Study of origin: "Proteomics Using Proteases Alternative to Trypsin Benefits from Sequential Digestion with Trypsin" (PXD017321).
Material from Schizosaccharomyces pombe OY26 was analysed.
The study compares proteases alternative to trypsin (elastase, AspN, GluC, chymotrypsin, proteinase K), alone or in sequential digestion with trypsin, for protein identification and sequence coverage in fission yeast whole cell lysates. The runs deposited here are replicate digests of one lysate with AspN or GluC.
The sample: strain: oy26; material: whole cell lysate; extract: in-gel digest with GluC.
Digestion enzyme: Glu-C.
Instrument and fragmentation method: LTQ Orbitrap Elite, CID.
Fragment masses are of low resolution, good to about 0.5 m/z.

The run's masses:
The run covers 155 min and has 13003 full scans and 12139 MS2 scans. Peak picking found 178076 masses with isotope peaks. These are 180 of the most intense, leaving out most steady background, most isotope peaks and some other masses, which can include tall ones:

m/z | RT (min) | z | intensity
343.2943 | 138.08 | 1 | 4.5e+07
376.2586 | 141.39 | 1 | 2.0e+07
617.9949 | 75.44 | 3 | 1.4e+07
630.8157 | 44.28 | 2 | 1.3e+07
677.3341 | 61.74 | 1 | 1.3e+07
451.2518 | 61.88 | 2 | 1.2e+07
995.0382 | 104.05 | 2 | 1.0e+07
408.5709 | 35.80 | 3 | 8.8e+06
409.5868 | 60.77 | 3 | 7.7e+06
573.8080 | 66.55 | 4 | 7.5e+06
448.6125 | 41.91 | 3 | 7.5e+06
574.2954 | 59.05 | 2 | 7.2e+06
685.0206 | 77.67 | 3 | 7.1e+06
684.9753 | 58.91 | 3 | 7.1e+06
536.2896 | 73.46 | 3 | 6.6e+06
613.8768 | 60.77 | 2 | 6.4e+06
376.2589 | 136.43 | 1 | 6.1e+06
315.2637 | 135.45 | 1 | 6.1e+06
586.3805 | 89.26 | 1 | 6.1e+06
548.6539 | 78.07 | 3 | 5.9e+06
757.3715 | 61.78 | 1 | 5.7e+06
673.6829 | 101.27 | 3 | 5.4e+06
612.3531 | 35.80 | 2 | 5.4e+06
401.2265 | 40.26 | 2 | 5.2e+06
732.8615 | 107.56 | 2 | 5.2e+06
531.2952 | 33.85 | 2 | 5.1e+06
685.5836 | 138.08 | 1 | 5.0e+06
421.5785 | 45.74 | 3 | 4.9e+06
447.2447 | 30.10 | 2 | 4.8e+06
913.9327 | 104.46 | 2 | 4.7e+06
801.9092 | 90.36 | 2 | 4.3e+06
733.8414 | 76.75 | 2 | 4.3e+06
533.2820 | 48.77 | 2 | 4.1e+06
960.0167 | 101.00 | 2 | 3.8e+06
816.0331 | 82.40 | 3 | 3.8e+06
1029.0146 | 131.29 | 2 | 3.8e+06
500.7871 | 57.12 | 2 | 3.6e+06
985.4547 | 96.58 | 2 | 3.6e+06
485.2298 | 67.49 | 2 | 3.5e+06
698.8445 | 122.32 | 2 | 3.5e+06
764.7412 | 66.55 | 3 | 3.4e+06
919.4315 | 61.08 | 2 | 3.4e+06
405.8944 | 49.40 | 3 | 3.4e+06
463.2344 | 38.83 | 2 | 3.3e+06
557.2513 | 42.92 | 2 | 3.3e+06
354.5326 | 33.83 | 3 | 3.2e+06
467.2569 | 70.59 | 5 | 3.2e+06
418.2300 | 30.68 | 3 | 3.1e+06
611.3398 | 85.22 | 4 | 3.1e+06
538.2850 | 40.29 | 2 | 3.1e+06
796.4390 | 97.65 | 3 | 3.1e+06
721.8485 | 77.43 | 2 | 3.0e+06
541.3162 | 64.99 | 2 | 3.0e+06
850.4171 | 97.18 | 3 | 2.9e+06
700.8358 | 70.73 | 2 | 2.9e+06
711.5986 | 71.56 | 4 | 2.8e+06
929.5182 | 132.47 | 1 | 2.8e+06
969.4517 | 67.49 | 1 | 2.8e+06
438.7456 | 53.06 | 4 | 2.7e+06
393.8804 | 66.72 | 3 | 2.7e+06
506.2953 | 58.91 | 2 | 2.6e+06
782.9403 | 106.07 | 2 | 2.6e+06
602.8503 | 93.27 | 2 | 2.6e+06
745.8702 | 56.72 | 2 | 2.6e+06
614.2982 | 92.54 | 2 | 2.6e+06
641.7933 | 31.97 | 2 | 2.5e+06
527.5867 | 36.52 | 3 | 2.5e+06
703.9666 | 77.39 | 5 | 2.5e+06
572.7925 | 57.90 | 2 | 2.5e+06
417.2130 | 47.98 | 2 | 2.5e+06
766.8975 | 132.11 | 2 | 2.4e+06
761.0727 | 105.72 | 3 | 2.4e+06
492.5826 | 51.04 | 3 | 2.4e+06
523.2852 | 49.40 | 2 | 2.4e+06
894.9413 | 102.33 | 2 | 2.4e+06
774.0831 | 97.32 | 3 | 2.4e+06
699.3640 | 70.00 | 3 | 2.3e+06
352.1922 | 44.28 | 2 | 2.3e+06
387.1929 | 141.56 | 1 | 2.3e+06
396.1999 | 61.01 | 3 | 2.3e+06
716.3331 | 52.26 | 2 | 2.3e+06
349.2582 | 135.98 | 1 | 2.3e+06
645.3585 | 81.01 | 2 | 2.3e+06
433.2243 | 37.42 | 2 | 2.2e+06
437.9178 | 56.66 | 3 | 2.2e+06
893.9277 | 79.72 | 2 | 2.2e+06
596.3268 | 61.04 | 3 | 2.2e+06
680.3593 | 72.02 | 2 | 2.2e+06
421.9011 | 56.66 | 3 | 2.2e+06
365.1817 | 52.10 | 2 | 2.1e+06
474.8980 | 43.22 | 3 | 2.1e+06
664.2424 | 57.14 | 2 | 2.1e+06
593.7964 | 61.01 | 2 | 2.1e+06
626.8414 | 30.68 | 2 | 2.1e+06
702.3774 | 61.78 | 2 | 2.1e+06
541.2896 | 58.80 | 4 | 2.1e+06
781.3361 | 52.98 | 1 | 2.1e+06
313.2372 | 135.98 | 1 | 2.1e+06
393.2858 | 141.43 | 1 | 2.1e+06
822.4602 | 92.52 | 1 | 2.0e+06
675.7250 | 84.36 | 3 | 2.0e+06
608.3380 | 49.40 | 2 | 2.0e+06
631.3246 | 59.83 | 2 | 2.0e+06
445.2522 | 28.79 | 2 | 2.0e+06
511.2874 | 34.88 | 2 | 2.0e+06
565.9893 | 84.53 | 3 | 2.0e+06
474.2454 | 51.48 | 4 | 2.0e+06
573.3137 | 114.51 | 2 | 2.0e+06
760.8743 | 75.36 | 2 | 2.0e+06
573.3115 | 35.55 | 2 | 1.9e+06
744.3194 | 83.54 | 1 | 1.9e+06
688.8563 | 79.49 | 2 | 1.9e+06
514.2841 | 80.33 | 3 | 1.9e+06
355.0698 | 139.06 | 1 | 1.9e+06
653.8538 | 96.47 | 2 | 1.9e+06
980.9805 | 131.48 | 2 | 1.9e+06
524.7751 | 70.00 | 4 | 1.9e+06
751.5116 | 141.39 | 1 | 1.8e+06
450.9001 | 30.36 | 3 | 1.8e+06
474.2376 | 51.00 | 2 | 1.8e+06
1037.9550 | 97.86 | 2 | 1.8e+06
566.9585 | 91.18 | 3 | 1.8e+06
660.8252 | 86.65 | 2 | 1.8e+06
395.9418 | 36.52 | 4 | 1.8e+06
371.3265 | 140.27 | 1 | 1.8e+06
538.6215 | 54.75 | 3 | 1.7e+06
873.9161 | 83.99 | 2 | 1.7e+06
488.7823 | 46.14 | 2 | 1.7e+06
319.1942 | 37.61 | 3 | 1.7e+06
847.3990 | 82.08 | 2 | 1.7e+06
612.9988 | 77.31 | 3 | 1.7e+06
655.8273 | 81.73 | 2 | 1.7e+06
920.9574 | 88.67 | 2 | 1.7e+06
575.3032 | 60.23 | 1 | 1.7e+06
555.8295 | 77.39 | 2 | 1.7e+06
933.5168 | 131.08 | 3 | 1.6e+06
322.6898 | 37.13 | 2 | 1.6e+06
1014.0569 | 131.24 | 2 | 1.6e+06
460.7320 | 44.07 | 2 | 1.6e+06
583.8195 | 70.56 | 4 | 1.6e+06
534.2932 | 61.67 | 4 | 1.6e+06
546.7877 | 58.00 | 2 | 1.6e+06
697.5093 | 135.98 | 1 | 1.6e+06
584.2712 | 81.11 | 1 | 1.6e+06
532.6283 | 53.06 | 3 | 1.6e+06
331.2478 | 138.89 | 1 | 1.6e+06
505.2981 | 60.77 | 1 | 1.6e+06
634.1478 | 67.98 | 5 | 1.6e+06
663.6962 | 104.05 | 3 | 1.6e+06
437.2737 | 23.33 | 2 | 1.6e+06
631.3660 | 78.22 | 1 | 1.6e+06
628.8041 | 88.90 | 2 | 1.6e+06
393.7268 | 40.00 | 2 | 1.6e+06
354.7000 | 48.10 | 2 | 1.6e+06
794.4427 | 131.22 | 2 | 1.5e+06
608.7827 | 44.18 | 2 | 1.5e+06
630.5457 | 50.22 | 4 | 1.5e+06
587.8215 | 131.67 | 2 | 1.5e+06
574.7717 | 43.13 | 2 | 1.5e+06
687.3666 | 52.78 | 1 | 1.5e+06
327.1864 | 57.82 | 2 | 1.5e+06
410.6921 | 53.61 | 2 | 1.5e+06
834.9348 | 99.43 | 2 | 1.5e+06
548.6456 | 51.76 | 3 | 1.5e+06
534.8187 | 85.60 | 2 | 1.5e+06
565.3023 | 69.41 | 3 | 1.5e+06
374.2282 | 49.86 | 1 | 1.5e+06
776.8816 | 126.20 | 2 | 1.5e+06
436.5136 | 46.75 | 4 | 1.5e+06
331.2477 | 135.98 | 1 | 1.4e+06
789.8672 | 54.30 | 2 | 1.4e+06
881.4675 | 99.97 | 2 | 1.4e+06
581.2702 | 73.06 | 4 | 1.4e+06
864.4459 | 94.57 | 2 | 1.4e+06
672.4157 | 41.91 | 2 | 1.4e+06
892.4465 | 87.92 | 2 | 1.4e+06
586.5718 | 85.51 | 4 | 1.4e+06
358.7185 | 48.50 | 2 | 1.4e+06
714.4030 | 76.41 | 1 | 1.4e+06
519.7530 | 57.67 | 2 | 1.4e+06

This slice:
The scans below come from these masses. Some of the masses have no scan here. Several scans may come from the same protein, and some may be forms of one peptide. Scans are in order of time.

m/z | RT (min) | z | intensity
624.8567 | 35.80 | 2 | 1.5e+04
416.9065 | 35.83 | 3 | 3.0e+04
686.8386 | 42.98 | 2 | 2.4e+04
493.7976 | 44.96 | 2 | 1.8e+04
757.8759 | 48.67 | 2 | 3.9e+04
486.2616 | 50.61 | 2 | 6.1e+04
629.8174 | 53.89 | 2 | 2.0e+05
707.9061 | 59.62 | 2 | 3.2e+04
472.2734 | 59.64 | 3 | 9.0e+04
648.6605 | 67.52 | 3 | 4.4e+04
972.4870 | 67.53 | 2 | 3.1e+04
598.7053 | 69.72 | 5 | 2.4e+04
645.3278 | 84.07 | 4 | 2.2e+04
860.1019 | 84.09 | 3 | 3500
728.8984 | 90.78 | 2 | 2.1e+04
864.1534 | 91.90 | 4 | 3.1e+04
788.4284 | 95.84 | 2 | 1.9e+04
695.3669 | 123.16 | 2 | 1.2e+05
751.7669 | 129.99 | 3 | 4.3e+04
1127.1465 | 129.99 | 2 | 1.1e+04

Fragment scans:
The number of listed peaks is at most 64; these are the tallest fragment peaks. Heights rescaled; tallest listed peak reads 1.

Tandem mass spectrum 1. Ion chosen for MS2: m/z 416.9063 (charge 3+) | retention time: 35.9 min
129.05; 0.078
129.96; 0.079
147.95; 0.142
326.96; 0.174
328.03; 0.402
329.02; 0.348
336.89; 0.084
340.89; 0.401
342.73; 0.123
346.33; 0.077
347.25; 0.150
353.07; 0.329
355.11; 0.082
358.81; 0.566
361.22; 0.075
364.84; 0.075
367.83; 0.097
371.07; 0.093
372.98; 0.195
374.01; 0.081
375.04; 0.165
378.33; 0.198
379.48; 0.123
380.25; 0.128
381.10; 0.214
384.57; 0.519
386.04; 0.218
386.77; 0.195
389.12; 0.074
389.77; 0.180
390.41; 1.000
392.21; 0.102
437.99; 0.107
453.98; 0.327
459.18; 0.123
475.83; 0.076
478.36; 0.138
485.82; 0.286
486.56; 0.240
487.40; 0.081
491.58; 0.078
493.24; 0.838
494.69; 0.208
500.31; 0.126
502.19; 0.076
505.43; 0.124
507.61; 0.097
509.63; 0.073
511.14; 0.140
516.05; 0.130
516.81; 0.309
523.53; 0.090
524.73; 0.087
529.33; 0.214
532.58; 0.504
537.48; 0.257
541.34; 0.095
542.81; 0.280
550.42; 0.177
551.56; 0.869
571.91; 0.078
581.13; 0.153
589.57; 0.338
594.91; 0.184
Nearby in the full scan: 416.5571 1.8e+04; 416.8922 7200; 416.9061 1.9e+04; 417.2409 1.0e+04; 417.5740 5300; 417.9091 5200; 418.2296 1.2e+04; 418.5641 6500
Marked peaks: 147.95 -> y1 | 375.04 -> y3 | 475.83 -> y7^2 | 532.58 -> y8^2 | 589.57 -> y9^2 | 437.99 -> b7^2 | 494.69 -> b8^2 | 551.56 -> b9^2 | 129.96 -> y1-H2O | 364.84 -> b6-H2O^2
Candidate: ANLRKYKNIE [very high]
Source protein: Homoaconitase, mitochondrial (lys2, Q9UT74)

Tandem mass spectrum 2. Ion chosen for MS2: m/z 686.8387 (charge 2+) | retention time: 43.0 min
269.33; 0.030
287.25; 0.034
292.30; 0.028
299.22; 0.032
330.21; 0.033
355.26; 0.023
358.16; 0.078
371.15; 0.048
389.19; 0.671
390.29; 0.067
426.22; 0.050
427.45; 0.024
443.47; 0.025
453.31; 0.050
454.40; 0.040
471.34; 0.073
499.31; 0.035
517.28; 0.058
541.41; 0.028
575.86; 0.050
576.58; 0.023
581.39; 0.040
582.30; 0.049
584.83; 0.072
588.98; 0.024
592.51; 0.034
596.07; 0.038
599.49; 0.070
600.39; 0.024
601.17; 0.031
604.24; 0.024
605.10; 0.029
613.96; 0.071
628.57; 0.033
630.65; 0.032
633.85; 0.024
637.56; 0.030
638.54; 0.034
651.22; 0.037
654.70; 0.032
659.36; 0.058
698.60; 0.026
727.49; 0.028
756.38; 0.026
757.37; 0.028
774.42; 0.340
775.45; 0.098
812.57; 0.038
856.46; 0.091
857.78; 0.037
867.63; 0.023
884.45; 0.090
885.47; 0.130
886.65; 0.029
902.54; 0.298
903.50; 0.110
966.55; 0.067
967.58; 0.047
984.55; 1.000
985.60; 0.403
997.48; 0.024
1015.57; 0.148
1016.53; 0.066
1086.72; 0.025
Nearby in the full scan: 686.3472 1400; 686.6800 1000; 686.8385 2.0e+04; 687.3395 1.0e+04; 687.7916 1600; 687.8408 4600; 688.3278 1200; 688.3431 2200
Marked peaks: 292.30 -> y3 | 389.19 -> y4 | 517.28 -> y5 | 774.42 -> y7 | 902.54 -> y8 | 1015.57 -> y9 | 287.25 -> b3 | 358.16 -> b4 | 471.34 -> b5 | 599.49 -> b6 | 727.49 -> b7 | 856.46 -> b8 | 984.55 -> b9 | 756.38 -> y7-H2O | 757.37 -> y7-NH3 | 884.45 -> y8-H2O | 885.47 -> y8-NH3 | 997.48 -> y9-H2O | 453.31 -> b5-H2O | 581.39 -> b6-H2O | 582.30 -> b6-NH3 | 966.55 -> b9-H2O | 330.21 -> a4 | 390.29 -> y4 M+1 | 600.39 -> b6 M+1 | 775.45 -> y7 M+1 | 886.65 -> y8-NH3 M+1 | 903.50 -> y8 M+1 | 985.60 -> b9 M+1 | 1016.53 -> y9 M+1
Candidate: ATNALQKEQPSGE [very high]
Source protein: Cytochrome c oxidase polypeptide 5, mitochondrial (cox5, O74988)

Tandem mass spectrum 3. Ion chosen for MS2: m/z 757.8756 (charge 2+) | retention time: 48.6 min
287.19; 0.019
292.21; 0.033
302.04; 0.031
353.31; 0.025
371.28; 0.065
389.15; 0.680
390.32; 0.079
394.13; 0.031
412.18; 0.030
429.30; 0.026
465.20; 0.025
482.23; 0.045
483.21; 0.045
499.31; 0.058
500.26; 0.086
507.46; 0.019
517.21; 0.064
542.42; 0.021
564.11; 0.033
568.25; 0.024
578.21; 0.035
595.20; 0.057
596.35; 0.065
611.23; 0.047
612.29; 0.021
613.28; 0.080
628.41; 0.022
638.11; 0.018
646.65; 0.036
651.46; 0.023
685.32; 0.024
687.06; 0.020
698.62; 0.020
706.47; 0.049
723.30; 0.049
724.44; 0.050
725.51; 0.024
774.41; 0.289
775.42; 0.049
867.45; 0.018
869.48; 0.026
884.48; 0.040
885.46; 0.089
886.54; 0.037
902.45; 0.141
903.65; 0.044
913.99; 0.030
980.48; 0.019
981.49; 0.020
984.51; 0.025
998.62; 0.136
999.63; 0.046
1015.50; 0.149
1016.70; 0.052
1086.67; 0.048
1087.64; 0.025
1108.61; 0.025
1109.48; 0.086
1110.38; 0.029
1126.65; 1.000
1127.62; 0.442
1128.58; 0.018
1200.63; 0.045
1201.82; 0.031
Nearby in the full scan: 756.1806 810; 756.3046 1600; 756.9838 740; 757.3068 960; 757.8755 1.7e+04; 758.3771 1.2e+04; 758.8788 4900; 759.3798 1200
Relative to scan 2, the neutral mass is about 142.07 Da heavier. The peaks in common include that scan's y3, y4, y5, y7, y8 and y9. Shifted by that mass: scan 2's b3 to 429.30 (b5 here), b4 to 500.26 (b6 here), b5 to 613.28 (b7 here), b7 to 869.48 (b9 here), b8 to 998.62 (b10 here).
Marked peaks: 292.21 -> y3 | 389.15 -> y4 | 517.21 -> y5 | 774.41 -> y7 | 902.45 -> y8 | 1015.50 -> y9 | 1086.67 -> y10 | 1200.63 -> y11 | 651.46 -> y12^2 | 429.30 -> b5 | 500.26 -> b6 | 613.28 -> b7 | 869.48 -> b9 | 998.62 -> b10 | 1126.65 -> b11 | 884.48 -> y8-H2O | 885.46 -> y8-NH3 | 412.18 -> b5-NH3 | 482.23 -> b6-H2O | 483.21 -> b6-NH3 | 596.35 -> b7-NH3 | 724.44 -> b8-NH3 | 980.48 -> b10-H2O | 981.49 -> b10-NH3 | 1108.61 -> b11-H2O | 1109.48 -> b11-NH3 | 287.19 -> a4 | 390.32 -> y4 M+1 | 725.51 -> b8-NH3 M+1 | 775.42 -> y7 M+1 | 886.54 -> y8-NH3 M+1 | 903.65 -> y8 M+1 | 999.63 -> b10 M+1 | 1087.64 -> y10 M+1 | 1110.38 -> b11-NH3 M+1 | 1127.62 -> b11 M+1 | 1201.82 -> y11 M+1
Candidate: AAATNALQKEQPSGE [very high]
Source protein: Cytochrome c oxidase polypeptide 5, mitochondrial (cox5, O74988)

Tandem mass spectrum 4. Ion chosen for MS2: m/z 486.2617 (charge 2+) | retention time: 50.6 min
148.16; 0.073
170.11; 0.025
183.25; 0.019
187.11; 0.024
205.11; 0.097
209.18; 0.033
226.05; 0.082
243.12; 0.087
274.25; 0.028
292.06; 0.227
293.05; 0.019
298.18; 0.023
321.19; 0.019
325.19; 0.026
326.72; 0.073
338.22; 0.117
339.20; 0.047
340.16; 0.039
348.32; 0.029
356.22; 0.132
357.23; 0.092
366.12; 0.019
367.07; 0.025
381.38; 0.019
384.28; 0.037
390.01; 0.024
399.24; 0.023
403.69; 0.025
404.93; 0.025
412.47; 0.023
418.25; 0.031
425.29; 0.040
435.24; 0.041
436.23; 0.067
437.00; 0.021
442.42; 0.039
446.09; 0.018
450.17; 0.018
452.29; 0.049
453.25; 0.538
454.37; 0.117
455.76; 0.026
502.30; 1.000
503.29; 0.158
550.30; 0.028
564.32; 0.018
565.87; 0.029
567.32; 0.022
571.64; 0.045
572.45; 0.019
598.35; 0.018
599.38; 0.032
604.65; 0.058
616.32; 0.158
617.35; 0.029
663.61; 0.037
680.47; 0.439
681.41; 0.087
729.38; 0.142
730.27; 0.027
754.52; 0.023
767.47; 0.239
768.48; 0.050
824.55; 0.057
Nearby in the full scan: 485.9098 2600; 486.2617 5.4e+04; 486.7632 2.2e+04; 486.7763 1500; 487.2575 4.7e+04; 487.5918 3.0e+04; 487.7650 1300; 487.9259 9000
Marked peaks: 148.16 -> y1 | 205.11 -> y2 | 292.06 -> y3 | 502.30 -> y5 | 616.32 -> y6 | 729.38 -> y7 | 243.12 -> b2 | 356.22 -> b3 | 567.32 -> b5 | 680.47 -> b6 | 767.47 -> b7 | 824.55 -> b8 | 187.11 -> y2-H2O | 598.35 -> y6-H2O | 599.38 -> y6-NH3 | 226.05 -> b2-NH3 | 338.22 -> b3-H2O | 452.29 -> b4-H2O | 453.25 -> b4-NH3 | 550.30 -> b5-NH3 | 454.37 -> b4-NH3 M+1 | 503.29 -> y5 M+1 | 617.35 -> y6 M+1 | 681.41 -> b6 M+1 | 730.27 -> y7 M+1 | 768.48 -> b7 M+1
Candidate: NKINPISGE [very high]
Source protein: Cytochrome c oxidase polypeptide 5, mitochondrial (cox5, O74988)

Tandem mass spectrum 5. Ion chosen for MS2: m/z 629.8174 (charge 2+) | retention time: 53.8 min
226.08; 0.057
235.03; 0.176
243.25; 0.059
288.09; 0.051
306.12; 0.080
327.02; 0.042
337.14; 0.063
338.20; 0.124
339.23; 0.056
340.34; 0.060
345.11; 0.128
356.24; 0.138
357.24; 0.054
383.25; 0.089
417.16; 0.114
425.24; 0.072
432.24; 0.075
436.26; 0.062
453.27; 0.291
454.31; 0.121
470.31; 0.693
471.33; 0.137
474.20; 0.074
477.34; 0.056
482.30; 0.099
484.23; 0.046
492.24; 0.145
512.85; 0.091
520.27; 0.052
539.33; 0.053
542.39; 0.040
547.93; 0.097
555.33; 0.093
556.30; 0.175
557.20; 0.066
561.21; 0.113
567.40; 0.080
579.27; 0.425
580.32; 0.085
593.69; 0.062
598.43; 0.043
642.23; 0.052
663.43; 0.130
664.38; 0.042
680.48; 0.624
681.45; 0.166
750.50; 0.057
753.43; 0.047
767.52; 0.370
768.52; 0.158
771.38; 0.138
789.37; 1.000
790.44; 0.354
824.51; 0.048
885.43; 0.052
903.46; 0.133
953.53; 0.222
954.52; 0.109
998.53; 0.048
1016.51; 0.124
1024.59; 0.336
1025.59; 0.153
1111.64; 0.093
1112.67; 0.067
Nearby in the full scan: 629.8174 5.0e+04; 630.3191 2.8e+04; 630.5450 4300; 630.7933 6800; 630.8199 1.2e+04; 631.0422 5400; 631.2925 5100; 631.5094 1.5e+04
Against scan 4, this peptide measures about 287.11 Da heavier. The peaks in common include scan 4's b2, b3, b5, b6, b7 and b8. Moved by the same mass: scan 4's y2 to 492.24 (y5 here), y3 to 579.27 (y6 here), y5 to 789.37 (y8 here), y6 to 903.46 (y9 here), y7 to 1016.51 (y10 here).
Marked peaks: 235.03 -> y2 | 306.12 -> y3 | 492.24 -> y5 | 579.27 -> y6 | 789.37 -> y8 | 903.46 -> y9 | 1016.51 -> y10 | 243.25 -> b2 | 356.24 -> b3 | 470.31 -> b4 | 567.40 -> b5 | 680.48 -> b6 | 767.52 -> b7 | 824.51 -> b8 | 953.53 -> b9 | 1024.59 -> b10 | 512.85 -> b10^2 | 1111.64 -> b11 | 556.30 -> b11^2 | 288.09 -> y3-H2O | 417.16 -> y4-H2O | 474.20 -> y5-H2O | 561.21 -> y6-H2O | 771.38 -> y8-H2O | 885.43 -> y9-H2O | 998.53 -> y10-H2O | 226.08 -> b2-NH3 | 338.20 -> b3-H2O | 453.27 -> b4-NH3 | 663.43 -> b6-NH3 | 750.50 -> b7-NH3 | 539.33 -> a5 | 454.31 -> b4-NH3 M+1 | 471.33 -> b4 M+1 | 580.32 -> y6 M+1 | 664.38 -> b6-NH3 M+1 | 681.45 -> b6 M+1 | 768.52 -> b7 M+1 | 790.44 -> y8 M+1 | 954.52 -> b9 M+1 | 1025.59 -> b10 M+1 | 1112.67 -> b11 M+1
Candidate: NKINPISGEASE [very high]
Source protein: Cytochrome c oxidase polypeptide 5, mitochondrial (cox5, O74988)

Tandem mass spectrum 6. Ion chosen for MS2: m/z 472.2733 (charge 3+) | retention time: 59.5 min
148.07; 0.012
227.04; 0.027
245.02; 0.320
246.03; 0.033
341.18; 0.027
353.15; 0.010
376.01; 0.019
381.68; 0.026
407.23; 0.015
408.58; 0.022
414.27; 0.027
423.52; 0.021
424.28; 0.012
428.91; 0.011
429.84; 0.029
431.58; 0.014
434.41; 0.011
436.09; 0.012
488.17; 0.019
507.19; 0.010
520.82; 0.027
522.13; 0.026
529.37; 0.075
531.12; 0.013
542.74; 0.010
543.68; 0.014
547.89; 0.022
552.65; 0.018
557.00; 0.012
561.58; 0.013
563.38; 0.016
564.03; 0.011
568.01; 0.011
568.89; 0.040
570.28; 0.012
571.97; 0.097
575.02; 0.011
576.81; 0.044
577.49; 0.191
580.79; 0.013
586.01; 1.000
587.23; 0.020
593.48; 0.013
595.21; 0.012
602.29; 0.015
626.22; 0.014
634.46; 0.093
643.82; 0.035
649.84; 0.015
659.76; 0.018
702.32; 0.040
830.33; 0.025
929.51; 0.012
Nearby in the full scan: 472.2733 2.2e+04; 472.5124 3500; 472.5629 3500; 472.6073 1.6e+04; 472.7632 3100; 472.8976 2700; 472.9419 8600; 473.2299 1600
Marked peaks: 245.02 -> y2 | 643.82 -> y11^2 | 341.18 -> b3 | 408.58 -> b7^2 | 586.01 -> b10^2 | 634.46 -> b11^2 | 227.04 -> y2-H2O | 576.81 -> b10-H2O^2
Candidate: KIVQKFAQNIPE [very high]
Source protein: Homoaconitase, mitochondrial (lys2, Q9UT74)

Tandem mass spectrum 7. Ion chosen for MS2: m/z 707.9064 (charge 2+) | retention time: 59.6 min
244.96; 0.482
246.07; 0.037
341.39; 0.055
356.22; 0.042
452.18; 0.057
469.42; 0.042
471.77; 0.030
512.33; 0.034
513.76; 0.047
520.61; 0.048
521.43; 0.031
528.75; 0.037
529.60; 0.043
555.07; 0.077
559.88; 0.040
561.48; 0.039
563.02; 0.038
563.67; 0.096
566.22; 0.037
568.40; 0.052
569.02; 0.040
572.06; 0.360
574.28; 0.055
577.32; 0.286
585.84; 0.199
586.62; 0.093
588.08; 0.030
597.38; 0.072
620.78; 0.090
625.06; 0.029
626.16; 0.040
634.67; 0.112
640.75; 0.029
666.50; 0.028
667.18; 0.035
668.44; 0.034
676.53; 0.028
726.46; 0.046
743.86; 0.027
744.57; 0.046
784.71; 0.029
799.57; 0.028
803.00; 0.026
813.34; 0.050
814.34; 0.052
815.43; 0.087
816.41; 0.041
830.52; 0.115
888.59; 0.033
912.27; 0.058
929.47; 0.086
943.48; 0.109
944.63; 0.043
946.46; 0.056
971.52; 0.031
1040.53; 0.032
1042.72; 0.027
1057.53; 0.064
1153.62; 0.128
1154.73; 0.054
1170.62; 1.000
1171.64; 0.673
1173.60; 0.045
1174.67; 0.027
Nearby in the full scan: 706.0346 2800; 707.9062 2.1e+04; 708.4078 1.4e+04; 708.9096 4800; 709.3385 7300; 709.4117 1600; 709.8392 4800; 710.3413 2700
Marked peaks: 244.96 -> y2 | 946.46 -> y8 | 1173.60 -> y10 | 597.38 -> b5 | 815.43 -> b7 | 943.48 -> b8 | 1057.53 -> b9 | 1170.62 -> b10 | 585.84 -> b10^2 | 929.47 -> y8-NH3 | 452.18 -> b4-NH3 | 726.46 -> b6-H2O | 1040.53 -> b9-NH3 | 1153.62 -> b10-NH3 | 634.67 -> b11^2 or y11-H2O^2 | 816.41 -> b7 M+1 | 944.63 -> b8 M+1 | 1154.73 -> b10-NH3 M+1 | 1171.64 -> b10 M+1 | 1174.67 -> y10 M+1
Candidate: KIVQKFAQNIPE [very high]
Source protein: Homoaconitase, mitochondrial (lys2, Q9UT74)

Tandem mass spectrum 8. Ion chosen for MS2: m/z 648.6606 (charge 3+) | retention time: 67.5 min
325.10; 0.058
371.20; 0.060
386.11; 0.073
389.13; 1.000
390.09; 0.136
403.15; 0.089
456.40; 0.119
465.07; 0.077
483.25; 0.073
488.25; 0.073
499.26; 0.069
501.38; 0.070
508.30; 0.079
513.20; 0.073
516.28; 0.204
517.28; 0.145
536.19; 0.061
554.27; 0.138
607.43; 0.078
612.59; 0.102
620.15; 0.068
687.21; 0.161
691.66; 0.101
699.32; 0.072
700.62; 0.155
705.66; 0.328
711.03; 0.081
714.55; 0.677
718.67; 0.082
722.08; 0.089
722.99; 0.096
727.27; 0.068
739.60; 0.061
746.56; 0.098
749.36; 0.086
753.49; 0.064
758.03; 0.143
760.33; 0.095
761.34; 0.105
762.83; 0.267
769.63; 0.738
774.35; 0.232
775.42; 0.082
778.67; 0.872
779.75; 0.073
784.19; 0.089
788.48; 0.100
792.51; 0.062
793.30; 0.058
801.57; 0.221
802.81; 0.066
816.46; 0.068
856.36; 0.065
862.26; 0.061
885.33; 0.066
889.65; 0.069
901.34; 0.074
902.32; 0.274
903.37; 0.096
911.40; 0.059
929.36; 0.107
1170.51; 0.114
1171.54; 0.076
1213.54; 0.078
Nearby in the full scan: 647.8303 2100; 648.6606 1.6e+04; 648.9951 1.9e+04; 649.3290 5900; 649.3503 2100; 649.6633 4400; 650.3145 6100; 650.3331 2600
Relative to scan 3, the neutral mass is about 429.22 Da heavier. Recurring here: that scan's y4, y7 and y8. Shifted by that mass: scan 3's b6 to 929.36 (b11 here).
Marked peaks: 389.13 -> y4 | 774.35 -> y7 | 902.32 -> y8 | 508.30 -> y9^2 | 687.21 -> y13^2 | 758.03 -> y15^2 | 801.57 -> y16^2 | 929.36 -> b11 | 1170.51 -> b13 | 714.55 -> b15^2 | 778.67 -> b16^2 | 885.33 -> y8-NH3 | 325.10 -> b4-H2O | 483.25 -> b6-H2O | 554.27 -> b7-H2O | 911.40 -> b11-H2O | 456.40 -> b11-H2O^2 | 769.63 -> b16-H2O^2 | 705.66 -> b15-H2O^2 or b15-NH3^2 | 390.09 -> y4 M+1 | 775.42 -> y7 M+1 | 903.37 -> y8 M+1 | 1171.54 -> b13 M+1
Candidate: AATVSAAATNALQKEQPSGE [very high]
Source protein: Cytochrome c oxidase polypeptide 5, mitochondrial (cox5, O74988)

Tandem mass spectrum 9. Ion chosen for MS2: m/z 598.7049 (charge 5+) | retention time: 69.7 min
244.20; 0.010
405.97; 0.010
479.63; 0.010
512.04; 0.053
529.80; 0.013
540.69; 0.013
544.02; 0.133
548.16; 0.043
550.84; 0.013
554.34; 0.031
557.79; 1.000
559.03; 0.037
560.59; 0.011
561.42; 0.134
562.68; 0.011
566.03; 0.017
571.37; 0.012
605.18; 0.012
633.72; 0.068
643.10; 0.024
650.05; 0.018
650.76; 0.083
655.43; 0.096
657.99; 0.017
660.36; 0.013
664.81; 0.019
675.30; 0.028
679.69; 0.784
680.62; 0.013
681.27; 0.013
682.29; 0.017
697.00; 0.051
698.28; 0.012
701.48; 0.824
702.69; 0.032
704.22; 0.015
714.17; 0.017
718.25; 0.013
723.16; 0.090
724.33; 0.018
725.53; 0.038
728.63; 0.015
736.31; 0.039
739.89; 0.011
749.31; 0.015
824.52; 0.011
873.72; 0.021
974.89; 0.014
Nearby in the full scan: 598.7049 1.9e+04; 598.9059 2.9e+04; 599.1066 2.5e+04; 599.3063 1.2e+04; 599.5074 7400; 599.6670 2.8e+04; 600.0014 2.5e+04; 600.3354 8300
Marked peaks: none
Candidate: unassigned

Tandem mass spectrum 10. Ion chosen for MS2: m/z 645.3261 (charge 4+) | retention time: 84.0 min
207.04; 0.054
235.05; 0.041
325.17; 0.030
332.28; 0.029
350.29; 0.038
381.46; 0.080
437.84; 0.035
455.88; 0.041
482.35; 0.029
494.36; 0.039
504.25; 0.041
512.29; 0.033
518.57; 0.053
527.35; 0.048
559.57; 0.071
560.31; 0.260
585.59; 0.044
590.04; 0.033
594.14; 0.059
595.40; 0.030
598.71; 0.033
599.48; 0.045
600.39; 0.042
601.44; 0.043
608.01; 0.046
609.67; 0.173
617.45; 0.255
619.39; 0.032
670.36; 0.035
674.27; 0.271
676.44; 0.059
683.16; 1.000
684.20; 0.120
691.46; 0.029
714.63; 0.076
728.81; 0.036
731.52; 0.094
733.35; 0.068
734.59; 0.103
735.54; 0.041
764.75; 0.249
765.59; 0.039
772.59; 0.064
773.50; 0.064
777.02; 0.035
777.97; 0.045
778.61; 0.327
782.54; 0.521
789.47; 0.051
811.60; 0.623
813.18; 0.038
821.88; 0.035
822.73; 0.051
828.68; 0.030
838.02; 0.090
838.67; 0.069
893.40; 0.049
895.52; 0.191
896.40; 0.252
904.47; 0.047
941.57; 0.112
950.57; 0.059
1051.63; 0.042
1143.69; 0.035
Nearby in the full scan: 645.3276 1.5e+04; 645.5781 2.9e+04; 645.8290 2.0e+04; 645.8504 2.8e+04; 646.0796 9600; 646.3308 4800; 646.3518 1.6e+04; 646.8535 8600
Marked peaks: 683.16 -> y13^2 | 764.75 -> y14^2 | 838.02 -> y15^2 | 895.52 -> y16^2 | 782.54 -> y22^3 | 235.05 -> b2 | 676.44 -> b7 | 789.47 -> b8 | 904.47 -> b9 | 1051.63 -> b10 | 734.59 -> b21^3 | 207.04 -> a2 | 674.27 -> y13-H2O^2 or y13-NH3^2
Candidate: SFAKGQGIDFYPAGRGIGHQIMVE [high]
Source protein: Homoaconitase, mitochondrial (lys2, Q9UT74)

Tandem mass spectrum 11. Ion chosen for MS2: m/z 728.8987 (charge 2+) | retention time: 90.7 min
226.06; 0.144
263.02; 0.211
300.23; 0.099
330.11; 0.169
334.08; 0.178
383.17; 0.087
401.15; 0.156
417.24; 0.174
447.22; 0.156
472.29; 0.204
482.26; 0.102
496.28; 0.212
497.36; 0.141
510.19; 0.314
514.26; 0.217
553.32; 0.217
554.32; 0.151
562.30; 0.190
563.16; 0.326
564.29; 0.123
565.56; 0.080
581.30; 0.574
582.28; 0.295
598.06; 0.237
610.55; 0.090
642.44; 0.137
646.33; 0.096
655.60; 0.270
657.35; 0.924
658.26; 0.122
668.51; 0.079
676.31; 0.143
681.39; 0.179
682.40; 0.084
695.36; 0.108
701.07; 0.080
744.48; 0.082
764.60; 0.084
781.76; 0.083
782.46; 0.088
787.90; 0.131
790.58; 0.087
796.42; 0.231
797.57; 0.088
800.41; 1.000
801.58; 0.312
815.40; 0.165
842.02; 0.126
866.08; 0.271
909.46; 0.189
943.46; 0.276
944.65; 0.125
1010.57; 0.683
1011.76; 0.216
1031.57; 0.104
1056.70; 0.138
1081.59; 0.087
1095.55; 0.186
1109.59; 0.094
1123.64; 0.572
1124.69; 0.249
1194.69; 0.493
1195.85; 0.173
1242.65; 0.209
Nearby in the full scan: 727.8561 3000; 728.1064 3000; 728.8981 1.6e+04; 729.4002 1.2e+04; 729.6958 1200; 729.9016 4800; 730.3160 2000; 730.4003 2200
Marked peaks: 263.02 -> y2 | 334.08 -> y3 | 447.22 -> y4 | 657.35 -> y6 | 744.48 -> y7 | 815.40 -> y8 | 943.46 -> y9 | 472.29 -> y9^2 | 1056.70 -> y10 | 1242.65 -> y12 | 330.11 -> b3 | 401.15 -> b4 | 514.26 -> b5 | 642.44 -> b6 | 800.41 -> b8 | 1010.57 -> b10 | 1123.64 -> b11 | 1194.69 -> b12 | 1109.59 -> y11-H2O | 383.17 -> b4-H2O | 496.28 -> b5-H2O | 695.36 -> b7-H2O | 782.46 -> b8-H2O | 658.26 -> y6 M+1 | 801.58 -> b8 M+1 | 944.65 -> y9 M+1 | 1011.76 -> b10 M+1 | 1124.69 -> b11 M+1 | 1195.85 -> b12 M+1
Candidate: TLDAIKASPILADE [very high]
Source protein: Homoaconitase, mitochondrial (lys2, Q9UT74)

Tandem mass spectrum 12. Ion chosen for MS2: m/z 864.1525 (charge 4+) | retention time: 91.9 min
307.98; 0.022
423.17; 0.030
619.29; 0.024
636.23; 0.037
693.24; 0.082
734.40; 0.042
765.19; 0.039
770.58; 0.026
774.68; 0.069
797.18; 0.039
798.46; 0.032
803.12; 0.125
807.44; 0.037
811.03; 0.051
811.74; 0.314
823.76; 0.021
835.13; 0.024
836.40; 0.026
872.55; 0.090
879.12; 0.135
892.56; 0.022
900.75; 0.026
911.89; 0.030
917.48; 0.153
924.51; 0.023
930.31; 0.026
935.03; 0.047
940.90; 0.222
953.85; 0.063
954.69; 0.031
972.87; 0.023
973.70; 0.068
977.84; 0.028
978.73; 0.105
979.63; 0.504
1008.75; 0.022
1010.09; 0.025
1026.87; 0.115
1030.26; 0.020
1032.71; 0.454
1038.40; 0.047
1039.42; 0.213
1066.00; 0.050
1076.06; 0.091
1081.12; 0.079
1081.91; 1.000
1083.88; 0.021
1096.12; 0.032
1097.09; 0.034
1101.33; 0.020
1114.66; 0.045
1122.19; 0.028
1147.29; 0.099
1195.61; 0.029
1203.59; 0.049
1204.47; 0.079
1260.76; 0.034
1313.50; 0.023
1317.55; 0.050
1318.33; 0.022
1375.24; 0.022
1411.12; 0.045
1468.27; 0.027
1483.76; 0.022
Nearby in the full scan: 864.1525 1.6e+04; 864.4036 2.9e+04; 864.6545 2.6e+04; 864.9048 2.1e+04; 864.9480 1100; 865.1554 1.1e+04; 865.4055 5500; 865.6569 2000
Marked peaks: 619.29 -> y5 | 734.40 -> y6 | 1010.09 -> y16^2 | 1096.12 -> y18^2 | 1203.59 -> y20^2 | 940.90 -> y24^3 | 978.73 -> y25^3 | 917.48 -> b8-H2O | 803.12 -> y20^3 or b7-H2O
Candidate: IVFC[Carbamidomethyl]DADNLNTDGIYPGRYTYRDDITKEE [very high]
Source protein: Homoaconitase, mitochondrial (lys2, Q9UT74)

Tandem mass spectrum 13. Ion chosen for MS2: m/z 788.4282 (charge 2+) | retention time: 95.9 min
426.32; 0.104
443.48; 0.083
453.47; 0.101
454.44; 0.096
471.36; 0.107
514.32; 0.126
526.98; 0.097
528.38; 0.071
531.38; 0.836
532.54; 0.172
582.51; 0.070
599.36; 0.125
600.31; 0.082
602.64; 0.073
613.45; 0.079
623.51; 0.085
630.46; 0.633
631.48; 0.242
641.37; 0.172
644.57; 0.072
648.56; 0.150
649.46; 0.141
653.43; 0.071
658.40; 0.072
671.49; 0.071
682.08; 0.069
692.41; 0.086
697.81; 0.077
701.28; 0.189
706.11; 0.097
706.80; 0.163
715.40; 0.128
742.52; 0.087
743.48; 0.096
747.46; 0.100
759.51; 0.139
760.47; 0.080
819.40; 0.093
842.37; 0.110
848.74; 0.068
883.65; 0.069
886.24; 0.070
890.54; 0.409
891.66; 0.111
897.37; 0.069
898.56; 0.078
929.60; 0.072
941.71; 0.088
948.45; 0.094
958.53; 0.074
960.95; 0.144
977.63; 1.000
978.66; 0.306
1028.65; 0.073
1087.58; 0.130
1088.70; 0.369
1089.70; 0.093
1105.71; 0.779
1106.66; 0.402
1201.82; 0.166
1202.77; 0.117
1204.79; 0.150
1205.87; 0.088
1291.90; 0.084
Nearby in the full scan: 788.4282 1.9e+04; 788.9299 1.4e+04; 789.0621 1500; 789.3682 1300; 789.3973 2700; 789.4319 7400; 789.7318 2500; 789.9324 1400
Marked peaks: 531.38 -> y5 | 630.46 -> y6 | 890.54 -> y8 | 977.63 -> y9 | 1105.71 -> y10 | 1204.79 -> y11 | 1291.90 -> y12 | 471.36 -> b5 | 599.36 -> b6 | 1201.82 -> b11 | 514.32 -> y5-NH3 | 613.45 -> y6-NH3 | 759.51 -> y7-H2O | 1088.70 -> y10-NH3 | 582.51 -> b6-NH3 | 929.60 -> b9-NH3 | 1028.65 -> b10-NH3 | 532.54 -> y5 M+1 | 631.48 -> y6 M+1 | 891.66 -> y8 M+1 | 978.66 -> y9 M+1 | 1089.70 -> y10-NH3 M+1 | 1106.66 -> y10 M+1 | 1202.77 -> b11 M+1 | 1205.87 -> y11 M+1
Candidate: LGNSVQSLFVRGGLE [very high]
Source protein: Homoaconitase, mitochondrial (lys2, Q9UT74)

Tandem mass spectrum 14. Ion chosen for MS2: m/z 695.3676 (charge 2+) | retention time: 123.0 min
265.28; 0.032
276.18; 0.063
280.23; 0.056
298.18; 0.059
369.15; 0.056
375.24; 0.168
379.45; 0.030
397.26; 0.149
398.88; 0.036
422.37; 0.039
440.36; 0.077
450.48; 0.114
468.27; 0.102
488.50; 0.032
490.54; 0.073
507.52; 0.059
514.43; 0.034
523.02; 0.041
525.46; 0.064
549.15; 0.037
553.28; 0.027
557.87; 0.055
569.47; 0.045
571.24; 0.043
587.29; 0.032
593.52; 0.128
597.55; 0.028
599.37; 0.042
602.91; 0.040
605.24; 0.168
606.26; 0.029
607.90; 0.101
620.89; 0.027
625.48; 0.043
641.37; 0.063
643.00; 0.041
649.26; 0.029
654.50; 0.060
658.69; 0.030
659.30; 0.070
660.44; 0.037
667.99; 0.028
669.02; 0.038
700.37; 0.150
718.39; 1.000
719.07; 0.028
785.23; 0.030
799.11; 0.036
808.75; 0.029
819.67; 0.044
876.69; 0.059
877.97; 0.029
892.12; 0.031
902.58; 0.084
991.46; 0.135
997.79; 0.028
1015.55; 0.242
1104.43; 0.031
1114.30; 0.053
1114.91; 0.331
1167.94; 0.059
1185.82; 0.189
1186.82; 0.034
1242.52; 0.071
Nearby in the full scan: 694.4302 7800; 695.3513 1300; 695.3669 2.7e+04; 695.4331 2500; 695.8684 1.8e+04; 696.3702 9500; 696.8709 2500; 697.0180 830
Marked peaks: 276.18 -> y3 | 375.24 -> y4 | 488.50 -> y5 | 991.46 -> y10 | 514.43 -> b5 | 571.24 -> b6 | 718.39 -> b7 | 902.58 -> b9 | 1015.55 -> b10 | 1114.91 -> b11 | 1185.82 -> b12 | 654.50 -> y7-H2O | 553.28 -> b6-H2O | 700.37 -> b7-H2O | 1186.82 -> b12 M+1
Candidate: TAIIDGFPSIVAGE [very high]
Source protein: Homoaconitase, mitochondrial (lys2, Q9UT74)

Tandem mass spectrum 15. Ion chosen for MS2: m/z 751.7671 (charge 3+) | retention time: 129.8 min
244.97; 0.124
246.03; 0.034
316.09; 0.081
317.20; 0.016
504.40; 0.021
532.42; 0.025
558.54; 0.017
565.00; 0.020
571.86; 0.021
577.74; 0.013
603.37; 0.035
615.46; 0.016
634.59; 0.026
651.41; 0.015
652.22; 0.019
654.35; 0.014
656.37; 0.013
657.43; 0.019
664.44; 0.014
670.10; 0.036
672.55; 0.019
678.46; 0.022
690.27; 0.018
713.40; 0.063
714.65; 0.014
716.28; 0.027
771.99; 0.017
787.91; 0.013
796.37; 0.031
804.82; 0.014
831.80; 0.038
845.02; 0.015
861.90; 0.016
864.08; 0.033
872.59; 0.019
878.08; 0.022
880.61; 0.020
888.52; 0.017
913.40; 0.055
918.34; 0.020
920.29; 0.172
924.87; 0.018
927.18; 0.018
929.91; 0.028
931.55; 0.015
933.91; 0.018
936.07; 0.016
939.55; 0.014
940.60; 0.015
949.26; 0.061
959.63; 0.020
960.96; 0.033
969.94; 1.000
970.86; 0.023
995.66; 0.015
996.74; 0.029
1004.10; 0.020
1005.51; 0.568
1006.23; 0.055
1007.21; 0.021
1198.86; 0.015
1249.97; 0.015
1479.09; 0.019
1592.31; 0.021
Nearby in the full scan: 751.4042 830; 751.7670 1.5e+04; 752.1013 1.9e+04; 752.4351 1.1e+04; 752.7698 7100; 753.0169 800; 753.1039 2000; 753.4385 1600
Marked peaks: 244.97 -> y2 | 316.09 -> y3 | 713.40 -> y7 | 918.34 -> y20^2 | 532.42 -> b5 | 603.37 -> b6 | 920.29 -> b20^2 | 969.94 -> b21^2 | 1005.51 -> b22^2 | 670.10 -> b15-H2O^2 | 504.40 -> a5
Candidate: ALAYLASPAVVAASAIAGKIVAPE [high]
Source protein: Homoaconitase, mitochondrial (lys2, Q9UT74)

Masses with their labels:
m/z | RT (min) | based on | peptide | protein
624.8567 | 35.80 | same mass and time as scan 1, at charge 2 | ANLRKYKNIE | lys2
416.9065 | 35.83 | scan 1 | ANLRKYKNIE | lys2
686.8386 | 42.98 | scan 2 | ATNALQKEQPSGE | cox5
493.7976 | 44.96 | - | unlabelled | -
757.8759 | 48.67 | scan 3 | AAATNALQKEQPSGE | cox5
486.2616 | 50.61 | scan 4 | NKINPISGE | cox5
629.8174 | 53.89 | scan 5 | NKINPISGEASE | cox5
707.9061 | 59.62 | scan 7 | KIVQKFAQNIPE | lys2
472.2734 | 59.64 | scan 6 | KIVQKFAQNIPE | lys2
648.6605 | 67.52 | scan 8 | AATVSAAATNALQKEQPSGE | cox5
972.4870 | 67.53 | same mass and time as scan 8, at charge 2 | AATVSAAATNALQKEQPSGE | cox5
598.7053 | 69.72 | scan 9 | unlabelled | -
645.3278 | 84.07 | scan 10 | SFAKGQGIDFYPAGRGIGHQIMVE | lys2
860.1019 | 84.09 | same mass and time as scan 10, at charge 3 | SFAKGQGIDFYPAGRGIGHQIMVE | lys2
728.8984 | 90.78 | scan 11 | TLDAIKASPILADE | lys2
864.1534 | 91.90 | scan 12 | IVFC[Carbamidomethyl]DADNLNTDGIYPGRYTYRDDITKEE | lys2
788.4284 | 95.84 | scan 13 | LGNSVQSLFVRGGLE | lys2
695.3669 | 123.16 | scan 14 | TAIIDGFPSIVAGE | lys2
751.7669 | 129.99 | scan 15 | ALAYLASPAVVAASAIAGKIVAPE | lys2
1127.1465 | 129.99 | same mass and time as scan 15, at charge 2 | ALAYLASPAVVAASAIAGKIVAPE | lys2

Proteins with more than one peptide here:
- Scans 1, 6, 7, 10, 11, 12, 13, 14 and 15: 8 peptides of Homoaconitase, mitochondrial (lys2, Q9UT74). These scans cover residues 66-77, 135-168, 315-328, 471-494, 529-571 and 696-710 of its 721 residues.
- Scans 2, 3, 4, 5 and 8: 5 peptides of Cytochrome c oxidase polypeptide 5, mitochondrial (cox5, O74988). These scans cover residues 21-40 and 154-165 of its 186 residues.